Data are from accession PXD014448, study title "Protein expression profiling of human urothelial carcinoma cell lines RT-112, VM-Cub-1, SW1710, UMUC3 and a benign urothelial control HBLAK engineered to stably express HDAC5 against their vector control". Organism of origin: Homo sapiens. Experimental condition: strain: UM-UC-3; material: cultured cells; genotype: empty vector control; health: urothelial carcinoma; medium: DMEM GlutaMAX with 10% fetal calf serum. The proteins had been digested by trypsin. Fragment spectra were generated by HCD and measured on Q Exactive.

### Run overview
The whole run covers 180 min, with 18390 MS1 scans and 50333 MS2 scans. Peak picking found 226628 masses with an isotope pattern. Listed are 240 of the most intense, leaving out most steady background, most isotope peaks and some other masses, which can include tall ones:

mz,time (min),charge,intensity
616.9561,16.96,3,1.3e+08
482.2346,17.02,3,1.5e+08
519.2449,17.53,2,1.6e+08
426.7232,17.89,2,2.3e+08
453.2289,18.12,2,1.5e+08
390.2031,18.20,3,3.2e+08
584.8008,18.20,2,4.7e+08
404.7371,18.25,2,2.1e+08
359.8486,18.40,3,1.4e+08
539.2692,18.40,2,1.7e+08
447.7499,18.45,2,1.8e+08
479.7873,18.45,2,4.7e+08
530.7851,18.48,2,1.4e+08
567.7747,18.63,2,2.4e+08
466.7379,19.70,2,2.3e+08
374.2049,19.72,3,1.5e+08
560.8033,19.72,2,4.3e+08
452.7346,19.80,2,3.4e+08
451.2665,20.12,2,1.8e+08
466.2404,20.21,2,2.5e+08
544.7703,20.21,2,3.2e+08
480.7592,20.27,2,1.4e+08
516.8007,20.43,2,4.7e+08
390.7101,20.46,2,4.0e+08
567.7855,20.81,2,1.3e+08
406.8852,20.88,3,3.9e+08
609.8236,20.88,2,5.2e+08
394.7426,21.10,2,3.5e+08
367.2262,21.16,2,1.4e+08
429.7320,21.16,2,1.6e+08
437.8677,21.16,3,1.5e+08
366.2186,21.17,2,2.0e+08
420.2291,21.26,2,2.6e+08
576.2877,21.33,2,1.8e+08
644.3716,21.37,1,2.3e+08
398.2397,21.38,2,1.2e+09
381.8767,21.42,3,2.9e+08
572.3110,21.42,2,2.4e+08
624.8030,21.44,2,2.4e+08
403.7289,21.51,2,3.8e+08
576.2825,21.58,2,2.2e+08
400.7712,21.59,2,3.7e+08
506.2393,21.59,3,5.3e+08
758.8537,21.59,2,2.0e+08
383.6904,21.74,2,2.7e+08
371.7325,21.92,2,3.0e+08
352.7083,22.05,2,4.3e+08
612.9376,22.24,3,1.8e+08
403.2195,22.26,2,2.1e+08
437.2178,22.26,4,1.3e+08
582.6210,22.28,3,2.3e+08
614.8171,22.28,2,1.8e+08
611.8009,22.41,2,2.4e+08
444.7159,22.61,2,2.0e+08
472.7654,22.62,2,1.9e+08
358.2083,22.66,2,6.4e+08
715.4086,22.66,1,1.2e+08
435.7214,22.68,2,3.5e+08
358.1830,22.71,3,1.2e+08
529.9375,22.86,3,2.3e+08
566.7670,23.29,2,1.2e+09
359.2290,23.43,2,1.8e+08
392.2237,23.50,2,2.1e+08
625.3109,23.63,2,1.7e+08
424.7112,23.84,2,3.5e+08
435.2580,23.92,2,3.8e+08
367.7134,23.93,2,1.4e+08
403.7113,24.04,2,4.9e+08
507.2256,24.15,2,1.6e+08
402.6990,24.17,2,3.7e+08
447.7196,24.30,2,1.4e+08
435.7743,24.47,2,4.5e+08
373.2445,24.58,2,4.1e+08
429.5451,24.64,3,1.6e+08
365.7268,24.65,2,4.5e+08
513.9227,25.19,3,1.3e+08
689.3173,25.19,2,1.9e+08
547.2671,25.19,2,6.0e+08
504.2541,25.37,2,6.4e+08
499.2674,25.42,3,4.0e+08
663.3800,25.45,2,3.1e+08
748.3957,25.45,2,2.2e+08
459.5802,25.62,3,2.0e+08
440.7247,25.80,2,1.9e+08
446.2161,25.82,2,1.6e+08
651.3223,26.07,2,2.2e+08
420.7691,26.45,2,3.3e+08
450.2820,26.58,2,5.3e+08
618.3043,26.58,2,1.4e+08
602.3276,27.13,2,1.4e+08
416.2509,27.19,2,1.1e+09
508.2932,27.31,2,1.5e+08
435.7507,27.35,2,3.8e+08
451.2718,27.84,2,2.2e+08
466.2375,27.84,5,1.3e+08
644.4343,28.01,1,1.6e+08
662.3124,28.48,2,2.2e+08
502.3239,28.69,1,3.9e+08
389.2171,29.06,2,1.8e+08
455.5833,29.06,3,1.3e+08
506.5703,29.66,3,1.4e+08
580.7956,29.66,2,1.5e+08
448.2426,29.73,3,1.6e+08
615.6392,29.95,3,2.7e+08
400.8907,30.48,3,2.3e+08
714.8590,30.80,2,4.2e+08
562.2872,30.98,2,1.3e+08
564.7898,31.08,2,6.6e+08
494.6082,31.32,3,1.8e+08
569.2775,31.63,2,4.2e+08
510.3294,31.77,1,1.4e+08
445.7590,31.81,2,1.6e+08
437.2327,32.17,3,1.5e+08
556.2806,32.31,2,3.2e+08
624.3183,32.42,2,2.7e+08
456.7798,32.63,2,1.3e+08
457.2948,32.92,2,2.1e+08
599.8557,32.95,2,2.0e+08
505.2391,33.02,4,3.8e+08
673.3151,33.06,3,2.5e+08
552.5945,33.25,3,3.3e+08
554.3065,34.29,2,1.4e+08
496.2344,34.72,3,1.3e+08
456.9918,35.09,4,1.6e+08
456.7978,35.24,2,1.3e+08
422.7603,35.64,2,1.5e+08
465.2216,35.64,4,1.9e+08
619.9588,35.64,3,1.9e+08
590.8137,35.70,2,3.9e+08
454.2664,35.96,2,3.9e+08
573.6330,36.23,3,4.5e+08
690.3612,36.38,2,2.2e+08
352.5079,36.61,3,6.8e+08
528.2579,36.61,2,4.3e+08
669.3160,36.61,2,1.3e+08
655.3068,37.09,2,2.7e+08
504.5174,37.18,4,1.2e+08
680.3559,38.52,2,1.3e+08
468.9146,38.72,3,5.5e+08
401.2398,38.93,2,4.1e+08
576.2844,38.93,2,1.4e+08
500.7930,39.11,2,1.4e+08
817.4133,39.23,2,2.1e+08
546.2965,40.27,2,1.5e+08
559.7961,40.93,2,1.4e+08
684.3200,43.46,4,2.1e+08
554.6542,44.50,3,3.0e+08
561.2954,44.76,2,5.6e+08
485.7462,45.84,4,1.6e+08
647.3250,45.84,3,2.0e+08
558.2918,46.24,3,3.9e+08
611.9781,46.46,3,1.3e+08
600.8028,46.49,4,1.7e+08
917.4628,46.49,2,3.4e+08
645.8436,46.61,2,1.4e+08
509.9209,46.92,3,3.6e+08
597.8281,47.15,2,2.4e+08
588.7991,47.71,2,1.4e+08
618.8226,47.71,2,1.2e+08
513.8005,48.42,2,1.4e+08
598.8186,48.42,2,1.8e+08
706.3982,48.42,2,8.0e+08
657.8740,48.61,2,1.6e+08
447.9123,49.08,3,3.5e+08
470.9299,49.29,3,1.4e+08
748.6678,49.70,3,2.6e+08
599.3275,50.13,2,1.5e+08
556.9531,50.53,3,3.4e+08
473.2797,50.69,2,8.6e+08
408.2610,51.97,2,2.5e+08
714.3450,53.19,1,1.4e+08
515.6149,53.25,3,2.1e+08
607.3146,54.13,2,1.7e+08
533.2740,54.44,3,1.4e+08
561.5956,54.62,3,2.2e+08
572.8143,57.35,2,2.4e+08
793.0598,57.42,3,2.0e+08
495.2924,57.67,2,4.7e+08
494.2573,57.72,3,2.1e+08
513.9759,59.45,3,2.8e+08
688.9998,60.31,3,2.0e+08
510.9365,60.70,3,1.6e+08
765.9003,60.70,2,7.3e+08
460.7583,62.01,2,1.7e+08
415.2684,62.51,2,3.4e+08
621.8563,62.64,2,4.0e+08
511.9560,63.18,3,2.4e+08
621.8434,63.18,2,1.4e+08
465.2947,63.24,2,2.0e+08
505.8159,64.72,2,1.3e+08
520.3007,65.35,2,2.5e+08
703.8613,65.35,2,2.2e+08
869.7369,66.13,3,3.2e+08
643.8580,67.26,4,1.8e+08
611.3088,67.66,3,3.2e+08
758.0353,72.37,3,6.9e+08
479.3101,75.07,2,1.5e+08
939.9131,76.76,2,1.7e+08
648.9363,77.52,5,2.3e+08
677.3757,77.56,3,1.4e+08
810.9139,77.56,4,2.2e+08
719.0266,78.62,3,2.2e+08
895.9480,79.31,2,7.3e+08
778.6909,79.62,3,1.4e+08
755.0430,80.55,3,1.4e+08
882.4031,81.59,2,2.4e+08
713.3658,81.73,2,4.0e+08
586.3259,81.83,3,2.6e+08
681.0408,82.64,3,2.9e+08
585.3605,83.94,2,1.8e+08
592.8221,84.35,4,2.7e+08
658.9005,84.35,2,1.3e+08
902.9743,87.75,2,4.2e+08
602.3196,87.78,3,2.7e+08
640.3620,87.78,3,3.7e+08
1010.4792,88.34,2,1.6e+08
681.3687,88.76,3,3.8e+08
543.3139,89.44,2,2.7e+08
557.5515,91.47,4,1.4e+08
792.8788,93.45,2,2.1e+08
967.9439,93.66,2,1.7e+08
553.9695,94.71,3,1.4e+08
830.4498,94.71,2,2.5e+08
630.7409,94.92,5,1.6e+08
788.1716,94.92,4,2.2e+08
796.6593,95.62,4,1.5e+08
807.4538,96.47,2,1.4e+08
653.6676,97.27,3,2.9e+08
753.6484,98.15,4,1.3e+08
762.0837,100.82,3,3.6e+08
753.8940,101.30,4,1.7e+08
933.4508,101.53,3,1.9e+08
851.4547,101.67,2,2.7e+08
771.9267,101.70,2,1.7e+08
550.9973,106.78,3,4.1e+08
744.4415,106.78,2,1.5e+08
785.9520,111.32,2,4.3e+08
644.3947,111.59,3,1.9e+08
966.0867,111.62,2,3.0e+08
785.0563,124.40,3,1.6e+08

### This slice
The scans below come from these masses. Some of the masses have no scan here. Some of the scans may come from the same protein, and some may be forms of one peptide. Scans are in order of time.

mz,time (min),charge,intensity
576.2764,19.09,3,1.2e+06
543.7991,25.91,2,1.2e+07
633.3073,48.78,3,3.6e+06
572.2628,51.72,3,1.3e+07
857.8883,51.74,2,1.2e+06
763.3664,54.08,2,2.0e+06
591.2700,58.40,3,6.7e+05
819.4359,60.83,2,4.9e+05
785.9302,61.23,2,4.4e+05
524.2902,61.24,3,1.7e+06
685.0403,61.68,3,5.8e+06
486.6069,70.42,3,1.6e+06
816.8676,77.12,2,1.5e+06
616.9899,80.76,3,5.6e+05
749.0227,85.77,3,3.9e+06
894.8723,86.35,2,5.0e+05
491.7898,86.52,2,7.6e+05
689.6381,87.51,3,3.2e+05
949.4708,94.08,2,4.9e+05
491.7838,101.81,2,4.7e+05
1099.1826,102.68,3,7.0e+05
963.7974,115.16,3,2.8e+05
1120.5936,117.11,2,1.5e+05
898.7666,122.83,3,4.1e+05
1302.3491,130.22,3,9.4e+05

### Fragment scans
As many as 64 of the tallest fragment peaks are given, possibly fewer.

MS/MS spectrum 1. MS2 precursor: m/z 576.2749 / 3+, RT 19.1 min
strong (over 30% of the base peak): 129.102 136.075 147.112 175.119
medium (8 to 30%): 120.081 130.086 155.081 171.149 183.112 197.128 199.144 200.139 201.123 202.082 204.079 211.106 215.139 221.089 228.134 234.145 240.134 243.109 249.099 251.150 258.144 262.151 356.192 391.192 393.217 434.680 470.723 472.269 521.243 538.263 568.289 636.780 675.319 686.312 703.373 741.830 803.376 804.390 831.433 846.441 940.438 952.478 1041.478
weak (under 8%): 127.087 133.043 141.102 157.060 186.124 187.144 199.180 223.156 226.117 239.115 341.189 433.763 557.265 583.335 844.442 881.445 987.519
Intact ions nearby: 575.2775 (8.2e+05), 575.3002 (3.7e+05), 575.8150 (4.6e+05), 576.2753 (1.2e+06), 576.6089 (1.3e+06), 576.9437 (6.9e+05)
Rank 1: LNQVC(+57.02)ATHQHFESR - confident
Protein: Unconventional myosin-Ib (MYO1B, O43795)
Fragment assignments:
  175.119 y1
  262.151 y2
  391.192 y3
  538.263 y4
  675.319 y5
  803.376 y6
  940.438 y7
  470.723 y7(2+)
  1041.478 y8
  521.243 y8(2+)
  636.780 y10(2+)
  686.312 y11(2+)
  228.134 b2
  356.192 b3
  741.830 y12-NH3(2+)
  211.106 b2-NH3
  200.139 a2
  120.081 imm. F
  133.043 imm. C(cam)

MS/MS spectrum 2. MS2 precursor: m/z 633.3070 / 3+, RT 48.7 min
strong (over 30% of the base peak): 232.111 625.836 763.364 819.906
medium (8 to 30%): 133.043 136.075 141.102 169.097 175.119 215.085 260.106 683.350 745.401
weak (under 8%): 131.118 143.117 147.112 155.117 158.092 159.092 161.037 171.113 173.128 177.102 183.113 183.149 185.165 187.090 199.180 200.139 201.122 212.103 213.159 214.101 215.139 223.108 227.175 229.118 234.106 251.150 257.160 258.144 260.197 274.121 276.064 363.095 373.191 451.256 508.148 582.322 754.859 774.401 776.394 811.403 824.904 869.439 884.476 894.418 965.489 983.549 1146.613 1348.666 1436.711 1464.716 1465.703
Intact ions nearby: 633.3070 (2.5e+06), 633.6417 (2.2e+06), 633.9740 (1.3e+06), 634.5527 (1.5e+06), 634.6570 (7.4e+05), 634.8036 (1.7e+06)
Rank 1: C(+57.02)VIC(+57.02)DSYVRPC(+57.02)TLVR - confident
Protein: PHD finger-like domain-containing protein 5A (PHF5A, Q7RTV0)
Fragment assignments:
  175.119 y1
  745.401 y6
  451.256 y7(2+)
  582.322 y9(2+)
  625.836 y10(2+)
  683.350 y11(2+)
  763.364 y12(2+)
  819.906 y13(2+)
  869.439 y14(2+)
  260.106 b2
  373.191 b3
  158.092 y1-NH3
  257.160 y2-NH3
  884.476 y7-NH3
  983.549 y8-NH3
  1146.613 y9-NH3
  1348.666 y11-NH3
  133.043 a1
  232.111 a2
  185.165 internal VI-CO
  213.159 internal VI
  215.139 internal TL
  274.121 internal IC(+57.02)
  276.064 internal C(+57.02)D
  363.095 internal C(+57.02)DS
  136.075 imm. Y

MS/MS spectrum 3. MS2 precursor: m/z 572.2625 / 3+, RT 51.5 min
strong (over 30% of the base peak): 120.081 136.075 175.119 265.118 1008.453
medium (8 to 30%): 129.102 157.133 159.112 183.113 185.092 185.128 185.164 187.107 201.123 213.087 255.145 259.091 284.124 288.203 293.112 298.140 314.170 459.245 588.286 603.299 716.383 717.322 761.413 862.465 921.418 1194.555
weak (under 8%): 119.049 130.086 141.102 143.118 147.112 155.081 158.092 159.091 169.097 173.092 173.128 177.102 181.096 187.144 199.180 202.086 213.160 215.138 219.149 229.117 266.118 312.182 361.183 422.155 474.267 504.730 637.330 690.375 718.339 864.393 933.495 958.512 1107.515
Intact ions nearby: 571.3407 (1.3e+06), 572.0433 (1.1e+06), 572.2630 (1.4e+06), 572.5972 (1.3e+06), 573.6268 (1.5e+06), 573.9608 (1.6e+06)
Rank 1: YEEVSVSGFEEFHR - confident
Protein: Thioredoxin domain-containing protein 17 (TXNDC17, Q9BRA2)
Fragment assignments:
  175.119 y1
  312.182 y2
  459.245 y3
  588.286 y4
  717.322 y5
  864.393 y6
  921.418 y7
  1008.453 y8
  504.730 y8(2+)
  1107.515 y9
  1194.555 y10
  293.112 b2
  422.155 b3
  158.092 y1-NH3
  265.118 a2
  159.112 internal VS-CO
  169.097 internal VS-H2O
  187.107 internal VS
  201.123 internal EV-CO
  229.117 internal EV
  259.091 internal EE
  120.081 imm. F
  136.075 imm. Y

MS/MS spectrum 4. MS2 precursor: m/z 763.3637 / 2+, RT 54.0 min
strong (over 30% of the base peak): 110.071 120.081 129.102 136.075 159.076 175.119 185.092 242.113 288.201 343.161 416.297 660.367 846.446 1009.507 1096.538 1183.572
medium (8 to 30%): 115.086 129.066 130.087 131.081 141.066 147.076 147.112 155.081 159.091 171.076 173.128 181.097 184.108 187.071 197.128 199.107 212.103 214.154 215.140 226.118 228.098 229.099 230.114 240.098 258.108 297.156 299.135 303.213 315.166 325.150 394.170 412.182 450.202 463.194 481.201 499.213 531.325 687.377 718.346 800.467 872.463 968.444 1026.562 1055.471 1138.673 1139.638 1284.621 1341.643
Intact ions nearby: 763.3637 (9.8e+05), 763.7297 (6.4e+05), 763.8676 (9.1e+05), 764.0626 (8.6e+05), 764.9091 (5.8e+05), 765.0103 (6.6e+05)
Rank 1: (+42.01)-AAGTSSYWEDLRK - probable
Protein: Golgi SNAP receptor complex member 1 (GOSR1, O95249)
Fragment assignments:
  147.112 y1
  303.213 y2
  416.297 y3
  531.325 y4
  660.367 y5
  846.446 y6
  1009.507 y7
  1096.538 y8
  1183.572 y9
  1284.621 y10
  1341.643 y11
  185.092 b2
  242.113 b3
  343.161 b4
  129.102 y1-H2O
  130.087 y1-NH3
  325.150 b4-H2O
  412.182 b5-H2O
  499.213 b6-H2O
  315.166 a4
  129.066 internal AG
  131.081 internal GT-CO
  141.066 internal GT-H2O
  159.076 internal GT
  212.103 internal AGT-H2O
  230.114 internal AGT
  136.075 imm. Y
  159.091 imm. W

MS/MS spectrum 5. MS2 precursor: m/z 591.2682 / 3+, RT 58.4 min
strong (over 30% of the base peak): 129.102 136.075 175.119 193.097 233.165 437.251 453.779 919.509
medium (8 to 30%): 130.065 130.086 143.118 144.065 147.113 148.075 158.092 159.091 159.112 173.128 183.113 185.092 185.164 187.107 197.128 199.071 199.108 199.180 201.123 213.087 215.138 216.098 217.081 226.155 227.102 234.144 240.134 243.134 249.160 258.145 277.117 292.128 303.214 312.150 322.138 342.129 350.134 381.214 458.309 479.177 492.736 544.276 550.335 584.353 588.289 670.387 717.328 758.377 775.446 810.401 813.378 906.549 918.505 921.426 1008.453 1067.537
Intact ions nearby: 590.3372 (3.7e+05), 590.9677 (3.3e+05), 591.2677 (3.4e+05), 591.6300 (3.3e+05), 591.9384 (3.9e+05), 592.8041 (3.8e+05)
Relative to scan 3, this peptide measures about 57.02 Da heavier. The peaks in common include scan 3's y1, y4, y5, y7 and y8. Shifted by that mass: that scan's b2 to 350.134, b3 to 479.177.
Rank 1: (+57.02)-YEEVSVSGFEEFHR - likely
Protein: Thioredoxin domain-containing protein 17 (TXNDC17, Q9BRA2), if the peptide is right
Fragment assignments:
  175.119 y1
  588.289 y4
  717.328 y5
  921.426 y7
  1008.453 y8
  350.134 b2
  479.177 b3
  158.092 y1-NH3
  193.097 a1
  322.138 a2
  292.128 internal SGF
  136.075 imm. Y

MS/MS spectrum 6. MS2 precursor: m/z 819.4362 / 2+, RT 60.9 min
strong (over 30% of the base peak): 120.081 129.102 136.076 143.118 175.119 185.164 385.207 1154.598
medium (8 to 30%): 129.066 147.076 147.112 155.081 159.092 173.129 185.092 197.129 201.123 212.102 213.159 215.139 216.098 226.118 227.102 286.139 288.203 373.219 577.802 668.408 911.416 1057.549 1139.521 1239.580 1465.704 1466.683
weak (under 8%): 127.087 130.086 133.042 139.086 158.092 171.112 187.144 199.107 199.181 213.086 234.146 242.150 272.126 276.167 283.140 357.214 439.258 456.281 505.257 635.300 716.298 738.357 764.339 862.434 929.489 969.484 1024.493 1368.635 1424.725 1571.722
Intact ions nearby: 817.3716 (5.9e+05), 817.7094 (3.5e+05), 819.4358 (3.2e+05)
Rank 1: VLGDVPGAC(+57.02)TPVVPTR - confident
Protein: Zinc finger HIT domain-containing protein 2 (ZNHIT2, Q9UHR6)
Fragment assignments:
  175.119 y1
  276.167 y2
  373.219 y3
  668.408 y6
  929.489 y8
  1057.549 y10
  1154.598 y11
  577.802 y11(2+)
  213.159 b2
  385.207 b4
  158.092 y1-NH3
  185.164 a2
  357.214 a4
  226.118 internal PGA
  272.126 internal GDV
  286.139 internal LGD
  133.042 imm. C(cam)

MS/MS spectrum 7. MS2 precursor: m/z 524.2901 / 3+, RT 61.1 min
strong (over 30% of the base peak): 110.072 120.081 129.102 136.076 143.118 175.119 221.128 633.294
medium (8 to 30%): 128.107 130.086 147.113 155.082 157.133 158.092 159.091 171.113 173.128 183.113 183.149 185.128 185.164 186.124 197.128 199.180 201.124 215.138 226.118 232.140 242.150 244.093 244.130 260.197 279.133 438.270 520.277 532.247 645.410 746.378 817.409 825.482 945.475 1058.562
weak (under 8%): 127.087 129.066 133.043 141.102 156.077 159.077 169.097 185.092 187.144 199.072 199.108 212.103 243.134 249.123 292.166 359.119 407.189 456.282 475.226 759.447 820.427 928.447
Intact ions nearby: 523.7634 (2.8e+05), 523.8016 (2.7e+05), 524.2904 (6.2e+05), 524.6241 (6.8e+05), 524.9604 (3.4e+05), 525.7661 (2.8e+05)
Rank 1: GLVDKLQALTGNEGR - confident
Protein: Anamorsin (CIAPIN1, Q6FI81)
Fragment assignments:
  175.119 y1
  232.140 y2
  475.226 y4
  532.247 y5
  633.294 y6
  746.378 y7
  817.409 y8
  945.475 y9
  1058.562 y10
  171.113 b2
  825.482 b8
  158.092 y1-NH3
  928.447 y9-NH3
  143.118 a2
  456.282 internal LVDK

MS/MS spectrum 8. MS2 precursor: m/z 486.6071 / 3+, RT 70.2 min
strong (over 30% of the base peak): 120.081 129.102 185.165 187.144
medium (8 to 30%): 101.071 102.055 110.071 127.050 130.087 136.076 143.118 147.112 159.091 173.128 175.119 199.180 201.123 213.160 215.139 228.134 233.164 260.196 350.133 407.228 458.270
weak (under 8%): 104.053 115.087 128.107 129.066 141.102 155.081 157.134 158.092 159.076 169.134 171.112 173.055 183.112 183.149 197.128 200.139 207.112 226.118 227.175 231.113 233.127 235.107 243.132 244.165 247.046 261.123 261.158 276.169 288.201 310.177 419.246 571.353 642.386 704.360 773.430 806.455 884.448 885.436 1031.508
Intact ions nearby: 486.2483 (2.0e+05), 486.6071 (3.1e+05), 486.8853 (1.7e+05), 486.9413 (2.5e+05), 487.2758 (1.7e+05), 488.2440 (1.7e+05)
Rank 1: IVTLFSDFKPYK - confident
Protein: CD109 antigen (CD109, Q6YHK3)
Fragment assignments:
  147.112 y1
  310.177 y2
  407.228 y3
  884.448 y7
  1031.508 y8
  213.160 b2
  129.102 y1-H2O
  130.087 y1-NH3
  185.165 a2
  350.133 internal FSD
  120.081 imm. F
  136.076 imm. Y

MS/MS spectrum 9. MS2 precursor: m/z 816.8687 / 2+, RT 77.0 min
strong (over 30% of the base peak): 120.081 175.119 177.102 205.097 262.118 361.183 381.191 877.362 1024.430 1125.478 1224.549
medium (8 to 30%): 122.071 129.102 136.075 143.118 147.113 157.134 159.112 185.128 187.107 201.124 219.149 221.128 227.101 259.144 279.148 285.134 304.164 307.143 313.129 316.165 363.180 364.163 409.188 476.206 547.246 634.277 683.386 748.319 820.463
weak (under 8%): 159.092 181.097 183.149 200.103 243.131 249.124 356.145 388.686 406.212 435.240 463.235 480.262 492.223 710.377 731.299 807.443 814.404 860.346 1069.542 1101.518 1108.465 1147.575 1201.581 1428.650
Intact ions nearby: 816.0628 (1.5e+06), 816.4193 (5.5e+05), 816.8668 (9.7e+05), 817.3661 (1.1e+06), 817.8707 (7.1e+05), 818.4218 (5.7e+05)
Rank 1: GFGFVTFENSADADR - confident
Protein: RNA binding protein fox-1 homolog 1 (RBFOX1, Q9NWB1) (or a close relative)
Fragment assignments:
  175.119 y1
  361.183 y3
  476.206 y4
  547.246 y5
  634.277 y6
  748.319 y7
  877.362 y8
  1024.430 y9
  1125.478 y10
  1224.549 y11
  205.097 b2
  262.118 b3
  409.188 b4
  731.299 y7-NH3
  177.102 a2
  381.191 a4
  201.124 internal VT
  221.128 internal TF-CO
  249.124 internal TF
  304.164 internal GFV
  120.081 imm. F

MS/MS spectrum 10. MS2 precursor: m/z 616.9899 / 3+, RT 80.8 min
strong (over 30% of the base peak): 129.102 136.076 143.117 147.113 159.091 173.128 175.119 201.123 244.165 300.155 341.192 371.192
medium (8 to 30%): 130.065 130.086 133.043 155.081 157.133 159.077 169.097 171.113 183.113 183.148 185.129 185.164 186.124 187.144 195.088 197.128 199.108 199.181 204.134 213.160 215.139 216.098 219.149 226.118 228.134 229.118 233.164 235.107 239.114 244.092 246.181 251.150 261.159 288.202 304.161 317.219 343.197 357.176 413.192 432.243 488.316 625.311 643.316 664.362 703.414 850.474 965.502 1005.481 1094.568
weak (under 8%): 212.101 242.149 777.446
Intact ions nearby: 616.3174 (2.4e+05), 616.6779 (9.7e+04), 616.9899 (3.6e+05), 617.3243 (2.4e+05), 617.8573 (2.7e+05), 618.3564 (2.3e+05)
Rank 1: HTVYAALQDFSQVTLR - confident
Protein: Cytoplasmic FMR1-interacting protein 1 (CYFIP1, Q7L576)
Fragment assignments:
  175.119 y1
  288.202 y2
  488.316 y4
  703.414 y6
  850.474 y7
  965.502 y8
  239.114 b2
  643.316 b6
  186.124 y3-H2O(2+)
  343.197 y6-H2O(2+)
  625.311 b6-H2O
  357.176 internal LQD
  136.076 imm. Y

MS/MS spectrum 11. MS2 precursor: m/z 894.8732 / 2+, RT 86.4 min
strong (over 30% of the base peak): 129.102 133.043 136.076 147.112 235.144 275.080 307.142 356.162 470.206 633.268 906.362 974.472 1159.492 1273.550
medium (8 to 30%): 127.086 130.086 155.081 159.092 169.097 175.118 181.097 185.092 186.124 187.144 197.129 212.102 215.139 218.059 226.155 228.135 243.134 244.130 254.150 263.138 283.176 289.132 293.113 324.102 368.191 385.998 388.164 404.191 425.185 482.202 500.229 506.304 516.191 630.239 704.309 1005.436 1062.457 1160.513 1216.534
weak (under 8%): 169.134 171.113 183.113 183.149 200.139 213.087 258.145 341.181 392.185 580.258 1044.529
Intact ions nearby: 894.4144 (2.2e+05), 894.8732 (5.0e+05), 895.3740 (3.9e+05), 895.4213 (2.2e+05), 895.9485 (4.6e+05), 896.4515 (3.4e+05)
Rank 1: C(+39.99)VIC(+57.02)GGPGVSDAYYC(+57.02)K - likely
Protein: PHD finger-like domain-containing protein 5A (PHF5A, Q7RTV0), if the peptide is right
Fragment assignments:
  147.112 y1
  307.142 y2
  470.206 y3
  633.268 y4
  704.309 y5
  906.362 y7
  1005.436 y8
  1062.457 y9
  1159.492 y10
  580.258 y10(2+)
  1216.534 y11
  1273.550 y12
  356.162 b3
  516.191 b4
  630.239 b6
  129.102 y1-H2O
  130.086 y1-NH3
  289.132 y2-H2O
  127.086 internal GP-CO
  155.081 internal GP
  212.102 internal GGP
  218.059 internal C(+57.02)G
  244.130 internal GVS
  254.150 internal PGV
  275.080 internal C(+57.02)GG
  324.102 internal YC(+57.02)
  341.181 internal PGVS
  388.164 internal IC(+57.02)GG
  133.043 imm. C(cam)
  136.076 imm. Y

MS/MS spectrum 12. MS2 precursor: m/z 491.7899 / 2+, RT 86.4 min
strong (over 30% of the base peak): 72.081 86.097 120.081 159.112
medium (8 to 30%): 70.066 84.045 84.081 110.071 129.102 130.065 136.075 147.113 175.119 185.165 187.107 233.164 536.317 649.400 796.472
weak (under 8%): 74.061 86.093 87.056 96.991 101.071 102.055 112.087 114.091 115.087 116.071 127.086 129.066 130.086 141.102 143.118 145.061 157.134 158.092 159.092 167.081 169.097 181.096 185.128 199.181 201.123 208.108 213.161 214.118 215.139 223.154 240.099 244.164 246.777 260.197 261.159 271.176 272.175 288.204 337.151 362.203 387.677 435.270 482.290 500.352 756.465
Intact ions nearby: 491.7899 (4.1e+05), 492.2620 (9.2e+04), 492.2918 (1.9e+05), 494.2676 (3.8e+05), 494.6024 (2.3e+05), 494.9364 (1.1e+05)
Rank 1: SVFLTFLR - confident
Protein: Activating signal cointegrator 1 complex subunit 2 (ASCC2, Q9H1I8)
Fragment assignments:
  175.119 y1
  288.204 y2
  435.270 y3
  536.317 y4
  649.400 y5
  796.472 y6
  187.107 b2
  158.092 y1-NH3
  271.176 y2-NH3
  169.097 b2-H2O
  159.112 a2
  215.139 internal LT
  233.164 internal FL-CO
  261.159 internal FL
  362.203 internal FLT
  72.081 imm. V
  74.061 imm. T
  86.097 imm. L/I
  112.087 imm. R-NH3
  120.081 imm. F

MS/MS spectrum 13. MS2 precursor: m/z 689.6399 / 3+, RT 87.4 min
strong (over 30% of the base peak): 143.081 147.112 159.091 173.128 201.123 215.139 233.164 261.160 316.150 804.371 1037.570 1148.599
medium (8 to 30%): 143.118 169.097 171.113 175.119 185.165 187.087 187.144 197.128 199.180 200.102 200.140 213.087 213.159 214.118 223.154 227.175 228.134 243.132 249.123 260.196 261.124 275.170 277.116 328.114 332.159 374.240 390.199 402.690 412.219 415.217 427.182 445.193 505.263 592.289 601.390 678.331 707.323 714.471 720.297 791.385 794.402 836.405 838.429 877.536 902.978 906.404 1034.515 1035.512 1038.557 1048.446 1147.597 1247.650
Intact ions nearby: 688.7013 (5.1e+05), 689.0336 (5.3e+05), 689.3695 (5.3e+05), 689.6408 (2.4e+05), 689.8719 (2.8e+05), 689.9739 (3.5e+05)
Rank 1: IC(+57.02)DPYAWLEDPDSEQTK - probable
Protein: Prolyl endopeptidase (PREP, P48147)
Fragment assignments:
  147.112 y1
  505.263 y4
  592.289 y5
  707.323 y6
  804.371 y7
  402.690 y7(2+)
  1048.446 y9
  720.297 b6
  159.091 imm. W

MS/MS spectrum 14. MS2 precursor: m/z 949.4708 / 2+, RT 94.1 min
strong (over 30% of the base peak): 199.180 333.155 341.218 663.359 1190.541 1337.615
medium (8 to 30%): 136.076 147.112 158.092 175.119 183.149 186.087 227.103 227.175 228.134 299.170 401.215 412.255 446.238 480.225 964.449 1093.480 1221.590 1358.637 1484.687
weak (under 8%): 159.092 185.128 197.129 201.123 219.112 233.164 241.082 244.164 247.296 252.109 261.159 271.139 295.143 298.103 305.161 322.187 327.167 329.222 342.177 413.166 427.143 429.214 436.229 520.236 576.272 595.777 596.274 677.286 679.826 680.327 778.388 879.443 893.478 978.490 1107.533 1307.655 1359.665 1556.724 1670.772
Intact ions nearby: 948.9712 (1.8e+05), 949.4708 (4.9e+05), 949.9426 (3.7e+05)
Rank 1: unknown

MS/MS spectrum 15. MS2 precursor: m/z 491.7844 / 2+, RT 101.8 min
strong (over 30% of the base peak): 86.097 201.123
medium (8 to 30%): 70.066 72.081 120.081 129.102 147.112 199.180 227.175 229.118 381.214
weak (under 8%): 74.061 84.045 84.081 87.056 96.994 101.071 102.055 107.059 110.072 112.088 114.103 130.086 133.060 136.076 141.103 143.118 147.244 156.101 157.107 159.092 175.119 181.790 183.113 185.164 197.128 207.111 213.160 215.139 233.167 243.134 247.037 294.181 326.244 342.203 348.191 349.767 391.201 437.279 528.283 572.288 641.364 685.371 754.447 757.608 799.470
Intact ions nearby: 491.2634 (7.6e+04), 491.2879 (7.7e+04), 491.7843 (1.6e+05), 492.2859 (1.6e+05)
Rank 1: DIILFSFK - confident
Protein: Intermembrane lipid transfer protein VPS13C (VPS13C, Q709C8)
Fragment assignments:
  147.112 y1
  294.181 y2
  381.214 y3
  528.283 y4
  641.364 y5
  754.447 y6
  229.118 b2
  342.203 b3
  129.102 y1-H2O
  130.086 y1-NH3
  437.279 b4-H2O
  201.123 a2
  199.180 internal II-CO
  227.175 internal II
  348.191 internal LFS
  84.081 imm. K-NH3
  86.097 imm. L/I
  120.081 imm. F

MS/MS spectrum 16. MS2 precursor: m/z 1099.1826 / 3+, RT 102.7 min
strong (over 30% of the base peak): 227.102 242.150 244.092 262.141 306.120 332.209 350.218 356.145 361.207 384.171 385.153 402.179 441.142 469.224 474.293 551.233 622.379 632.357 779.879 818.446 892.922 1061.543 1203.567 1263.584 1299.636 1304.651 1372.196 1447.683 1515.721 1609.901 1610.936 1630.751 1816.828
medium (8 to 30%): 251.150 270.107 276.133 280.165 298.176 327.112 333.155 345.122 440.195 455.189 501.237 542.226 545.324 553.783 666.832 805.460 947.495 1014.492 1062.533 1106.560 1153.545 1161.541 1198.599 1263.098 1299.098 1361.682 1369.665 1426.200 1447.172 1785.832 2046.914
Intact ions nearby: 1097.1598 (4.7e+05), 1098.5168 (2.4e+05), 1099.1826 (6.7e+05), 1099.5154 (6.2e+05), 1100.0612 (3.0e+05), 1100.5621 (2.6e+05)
Rank 1: QIC(+57.02)PSLAGFQFTQ(+0.98)WDSETHNESVSALVDK - possible or QIC(+57.02)PSLAGFQ(+0.98)FTQWDSETHNESVSALVDK - unlikely or QIC(+57.02)PSLAGFQFTQWDSETHNESVSALVDK picked at isotope +1 - unlikely
Protein: Condensin complex subunit 2 (NCAPH, Q15003)
Fragment assignments (top candidate):
  262.141 y2
  361.207 y3
  474.293 y4
  545.324 y5
  632.357 y6
  818.446 y8
  947.495 y9
  1061.543 y10
  1198.599 y11
  1299.636 y12
  1515.721 y14
  1630.751 y15
  1816.828 y16
  2046.914 y18
  1161.541 y20(2+)
  1263.584 y22(2+)
  1299.098 y23(2+)
  1447.683 y26(2+)
  242.150 b2
  402.179 b3
  384.171 b3-H2O
  385.153 b3-NH3
  244.092 internal NE
  276.133 internal FQ
  280.165 internal PSL-H2O
  298.176 internal PSL
  327.112 internal C(+57.02)PS-H2O
  333.155 internal GFQ
  345.122 internal C(+57.02)PS
  455.189 internal SETH

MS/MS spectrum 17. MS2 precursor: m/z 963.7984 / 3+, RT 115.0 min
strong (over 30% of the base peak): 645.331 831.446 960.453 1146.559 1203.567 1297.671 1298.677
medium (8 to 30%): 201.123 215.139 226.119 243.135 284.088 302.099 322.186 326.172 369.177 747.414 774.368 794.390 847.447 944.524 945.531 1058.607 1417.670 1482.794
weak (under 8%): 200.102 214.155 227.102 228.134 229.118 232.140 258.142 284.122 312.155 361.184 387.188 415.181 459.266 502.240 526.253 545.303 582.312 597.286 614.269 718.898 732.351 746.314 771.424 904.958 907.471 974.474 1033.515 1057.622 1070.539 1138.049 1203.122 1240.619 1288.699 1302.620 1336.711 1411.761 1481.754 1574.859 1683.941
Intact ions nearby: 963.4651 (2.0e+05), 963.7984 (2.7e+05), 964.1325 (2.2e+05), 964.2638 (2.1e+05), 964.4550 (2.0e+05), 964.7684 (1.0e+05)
Rank 1: EGDIVTLIN(+0.98)KDC(+57.02)IDVGWWEGELNGR - likely or EGDIVTLINKDC(+57.02)IDVGWWEGELNGR picked at isotope +1 - unlikely
A deamidated peptide is hard to tell from a heavier isotope of the unmodified one.
Protein: SH3 domain-containing kinase-binding protein 1 (SH3KBP1, Q96B97)
Fragment assignments (top candidate):
  232.140 y2
  459.266 y4
  645.331 y6
  774.368 y7
  960.453 y8
  1203.567 y10
  1302.620 y11
  1138.049 y19(2+)
  302.099 b3
  415.181 b4
  794.390 b14(2+)
  284.088 b3-H2O
  597.286 b6-H2O
  387.188 a4

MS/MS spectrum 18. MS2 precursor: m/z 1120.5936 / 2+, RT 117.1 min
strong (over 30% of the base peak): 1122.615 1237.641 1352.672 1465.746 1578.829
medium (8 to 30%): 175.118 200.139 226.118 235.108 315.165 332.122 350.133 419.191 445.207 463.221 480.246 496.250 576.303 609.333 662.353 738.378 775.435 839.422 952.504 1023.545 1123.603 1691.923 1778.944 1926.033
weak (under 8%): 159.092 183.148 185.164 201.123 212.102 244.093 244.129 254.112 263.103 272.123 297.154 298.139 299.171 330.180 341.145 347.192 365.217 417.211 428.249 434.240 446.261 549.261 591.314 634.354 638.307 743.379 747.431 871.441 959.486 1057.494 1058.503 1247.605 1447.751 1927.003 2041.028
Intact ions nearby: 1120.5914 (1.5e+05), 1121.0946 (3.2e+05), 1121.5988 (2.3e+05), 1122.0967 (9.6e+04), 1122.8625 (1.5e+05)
Rank 1: AKDFSLILDDVAITELSFSR - confident
Protein: Prohibitin-2 (PHB2, Q99623)
Fragment assignments:
  175.118 y1
  496.250 y4
  609.333 y5
  738.378 y6
  839.422 y7
  952.504 y8
  1023.545 y9
  1122.615 y10
  1237.641 y11
  1352.672 y12
  1465.746 y13
  1578.829 y14
  1691.923 y15
  1778.944 y16
  1926.033 y17
  2041.028 y18
  200.139 b2
  315.165 b3
  549.261 b5
  662.353 b6
  775.435 b7
  591.314 y5-H2O
  1447.751 y13-H2O
  297.154 b3-H2O
  298.139 b3-NH3
  445.207 b4-NH3
  634.354 a6
  201.123 internal SL
  235.108 internal FS
  244.129 internal KD
  263.103 internal DF
  332.122 internal DFS-H2O
  350.133 internal DFS
  463.221 internal DFSL

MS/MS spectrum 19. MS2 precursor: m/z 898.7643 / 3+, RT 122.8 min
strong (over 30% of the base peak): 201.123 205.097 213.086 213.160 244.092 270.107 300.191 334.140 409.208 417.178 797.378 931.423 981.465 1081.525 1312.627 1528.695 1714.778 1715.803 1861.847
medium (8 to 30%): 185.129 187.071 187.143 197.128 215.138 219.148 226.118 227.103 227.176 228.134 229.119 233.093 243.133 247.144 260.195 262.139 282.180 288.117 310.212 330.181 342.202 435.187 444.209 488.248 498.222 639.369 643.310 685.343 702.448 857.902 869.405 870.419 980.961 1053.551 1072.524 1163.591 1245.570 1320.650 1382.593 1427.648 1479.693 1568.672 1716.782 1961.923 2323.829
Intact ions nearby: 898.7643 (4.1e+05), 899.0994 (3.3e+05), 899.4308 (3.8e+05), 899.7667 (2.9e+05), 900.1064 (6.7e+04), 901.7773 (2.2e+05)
Rank 1: FGETVSIVFWTDTWRPESFFDK - confident
Protein: Diphthine methyl ester synthase (DPH5, Q9H2P9)
Fragment assignments:
  262.139 y2
  409.208 y3
  643.310 y5
  869.405 y7
  1312.627 y10
  1427.648 y11
  1528.695 y12
  1714.778 y13
  857.902 y13(2+)
  1861.847 y14
  931.423 y14(2+)
  980.961 y15(2+)
  205.097 b2
  334.140 b3
  435.187 b4
  1072.524 y17-NH3(2+)
  417.178 b4-H2O
  270.107 internal GET-H2O
  282.180 internal VSI-H2O
  288.117 internal GET
  300.191 internal VSI

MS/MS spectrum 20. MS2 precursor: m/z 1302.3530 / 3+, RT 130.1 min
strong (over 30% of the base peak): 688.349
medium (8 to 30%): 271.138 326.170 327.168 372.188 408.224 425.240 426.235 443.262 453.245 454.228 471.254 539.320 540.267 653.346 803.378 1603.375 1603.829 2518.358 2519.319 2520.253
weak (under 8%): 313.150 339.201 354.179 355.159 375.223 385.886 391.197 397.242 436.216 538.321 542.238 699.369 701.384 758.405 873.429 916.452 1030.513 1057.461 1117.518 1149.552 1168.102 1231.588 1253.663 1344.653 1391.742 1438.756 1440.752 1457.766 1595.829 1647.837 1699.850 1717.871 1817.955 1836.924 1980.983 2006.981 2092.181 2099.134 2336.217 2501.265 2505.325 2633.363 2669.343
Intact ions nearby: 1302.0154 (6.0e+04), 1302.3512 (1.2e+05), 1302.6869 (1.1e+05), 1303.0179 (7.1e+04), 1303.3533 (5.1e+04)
Rank 1: SLGNVIDPLDVIYGISLQGLHNQLLNSNLDPSEVEK picked at isotope +1 - likely
Protein: Valine--tRNA ligase (VARS1, P26640), if the peptide is right
Fragment assignments:
  375.223 y3
  688.349 y6
  803.378 y7
  916.452 y8
  1030.513 y9
  1117.518 y10
  1231.588 y11
  1344.653 y12
  1457.766 y13
  1699.850 y15
  1836.924 y16
  2006.981 y18
  1168.102 y21(2+)
  2505.325 y23
  1440.752 y26(2+)
  372.188 b4
  471.254 b5
  699.369 b7
  354.179 b4-H2O
  355.159 b4-NH3
  453.245 b5-H2O
  454.228 b5-NH3
  1438.756 b14-H2O
  443.262 a5
  271.138 internal GNV
  326.170 internal IDP
  425.240 internal VIDP
  538.321 internal PLDVI
  701.384 internal PLDVIY
  539.320 internal PLDVI 13C

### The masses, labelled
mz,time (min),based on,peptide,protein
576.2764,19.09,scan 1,LNQVC(+57.02)ATHQHFESR,MYO1B
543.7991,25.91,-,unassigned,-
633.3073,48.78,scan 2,C(+57.02)VIC(+57.02)DSYVRPC(+57.02)TLVR,PHF5A
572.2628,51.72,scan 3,YEEVSVSGFEEFHR,TXNDC17
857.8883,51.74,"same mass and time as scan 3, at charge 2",YEEVSVSGFEEFHR,TXNDC17
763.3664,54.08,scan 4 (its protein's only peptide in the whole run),(+42.01)-AAGTSSYWEDLRK,GOSR1 (rests on one peptide)
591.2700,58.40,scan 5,(+57.02)-YEEVSVSGFEEFHR (uncertain),"TXNDC17, if the peptide is right"
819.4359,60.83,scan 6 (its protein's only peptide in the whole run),VLGDVPGAC(+57.02)TPVVPTR,ZNHIT2 (rests on one peptide)
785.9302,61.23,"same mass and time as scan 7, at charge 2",GLVDKLQALTGNEGR,CIAPIN1
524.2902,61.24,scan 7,GLVDKLQALTGNEGR,CIAPIN1
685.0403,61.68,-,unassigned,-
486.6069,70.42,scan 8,IVTLFSDFKPYK,CD109
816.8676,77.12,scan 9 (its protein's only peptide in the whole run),GFGFVTFENSADADR,RBFOX1 (or a close relative) (rests on one peptide)
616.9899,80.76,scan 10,HTVYAALQDFSQVTLR,CYFIP1
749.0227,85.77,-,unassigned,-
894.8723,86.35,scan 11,C(+39.99)VIC(+57.02)GGPGVSDAYYC(+57.02)K (uncertain),"PHF5A, if the peptide is right"
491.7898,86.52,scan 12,SVFLTFLR,ASCC2
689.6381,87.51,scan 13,IC(+57.02)DPYAWLEDPDSEQTK,PREP
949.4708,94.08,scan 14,unassigned,-
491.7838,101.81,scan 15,DIILFSFK,VPS13C
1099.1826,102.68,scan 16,QIC(+57.02)PSLAGFQFTQ(+0.98)WDSETHNESVSALVDK (modification uncertain),NCAPH
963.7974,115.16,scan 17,EGDIVTLIN(+0.98)KDC(+57.02)IDVGWWEGELNGR (uncertain),SH3KBP1
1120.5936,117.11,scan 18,AKDFSLILDDVAITELSFSR,PHB2
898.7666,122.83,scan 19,FGETVSIVFWTDTWRPESFFDK,DPH5
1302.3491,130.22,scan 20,SLGNVIDPLDVIYGISLQGLHNQLLNSNLDPSEVEK picked at isotope +1 (uncertain),"VARS1, if the peptide is right"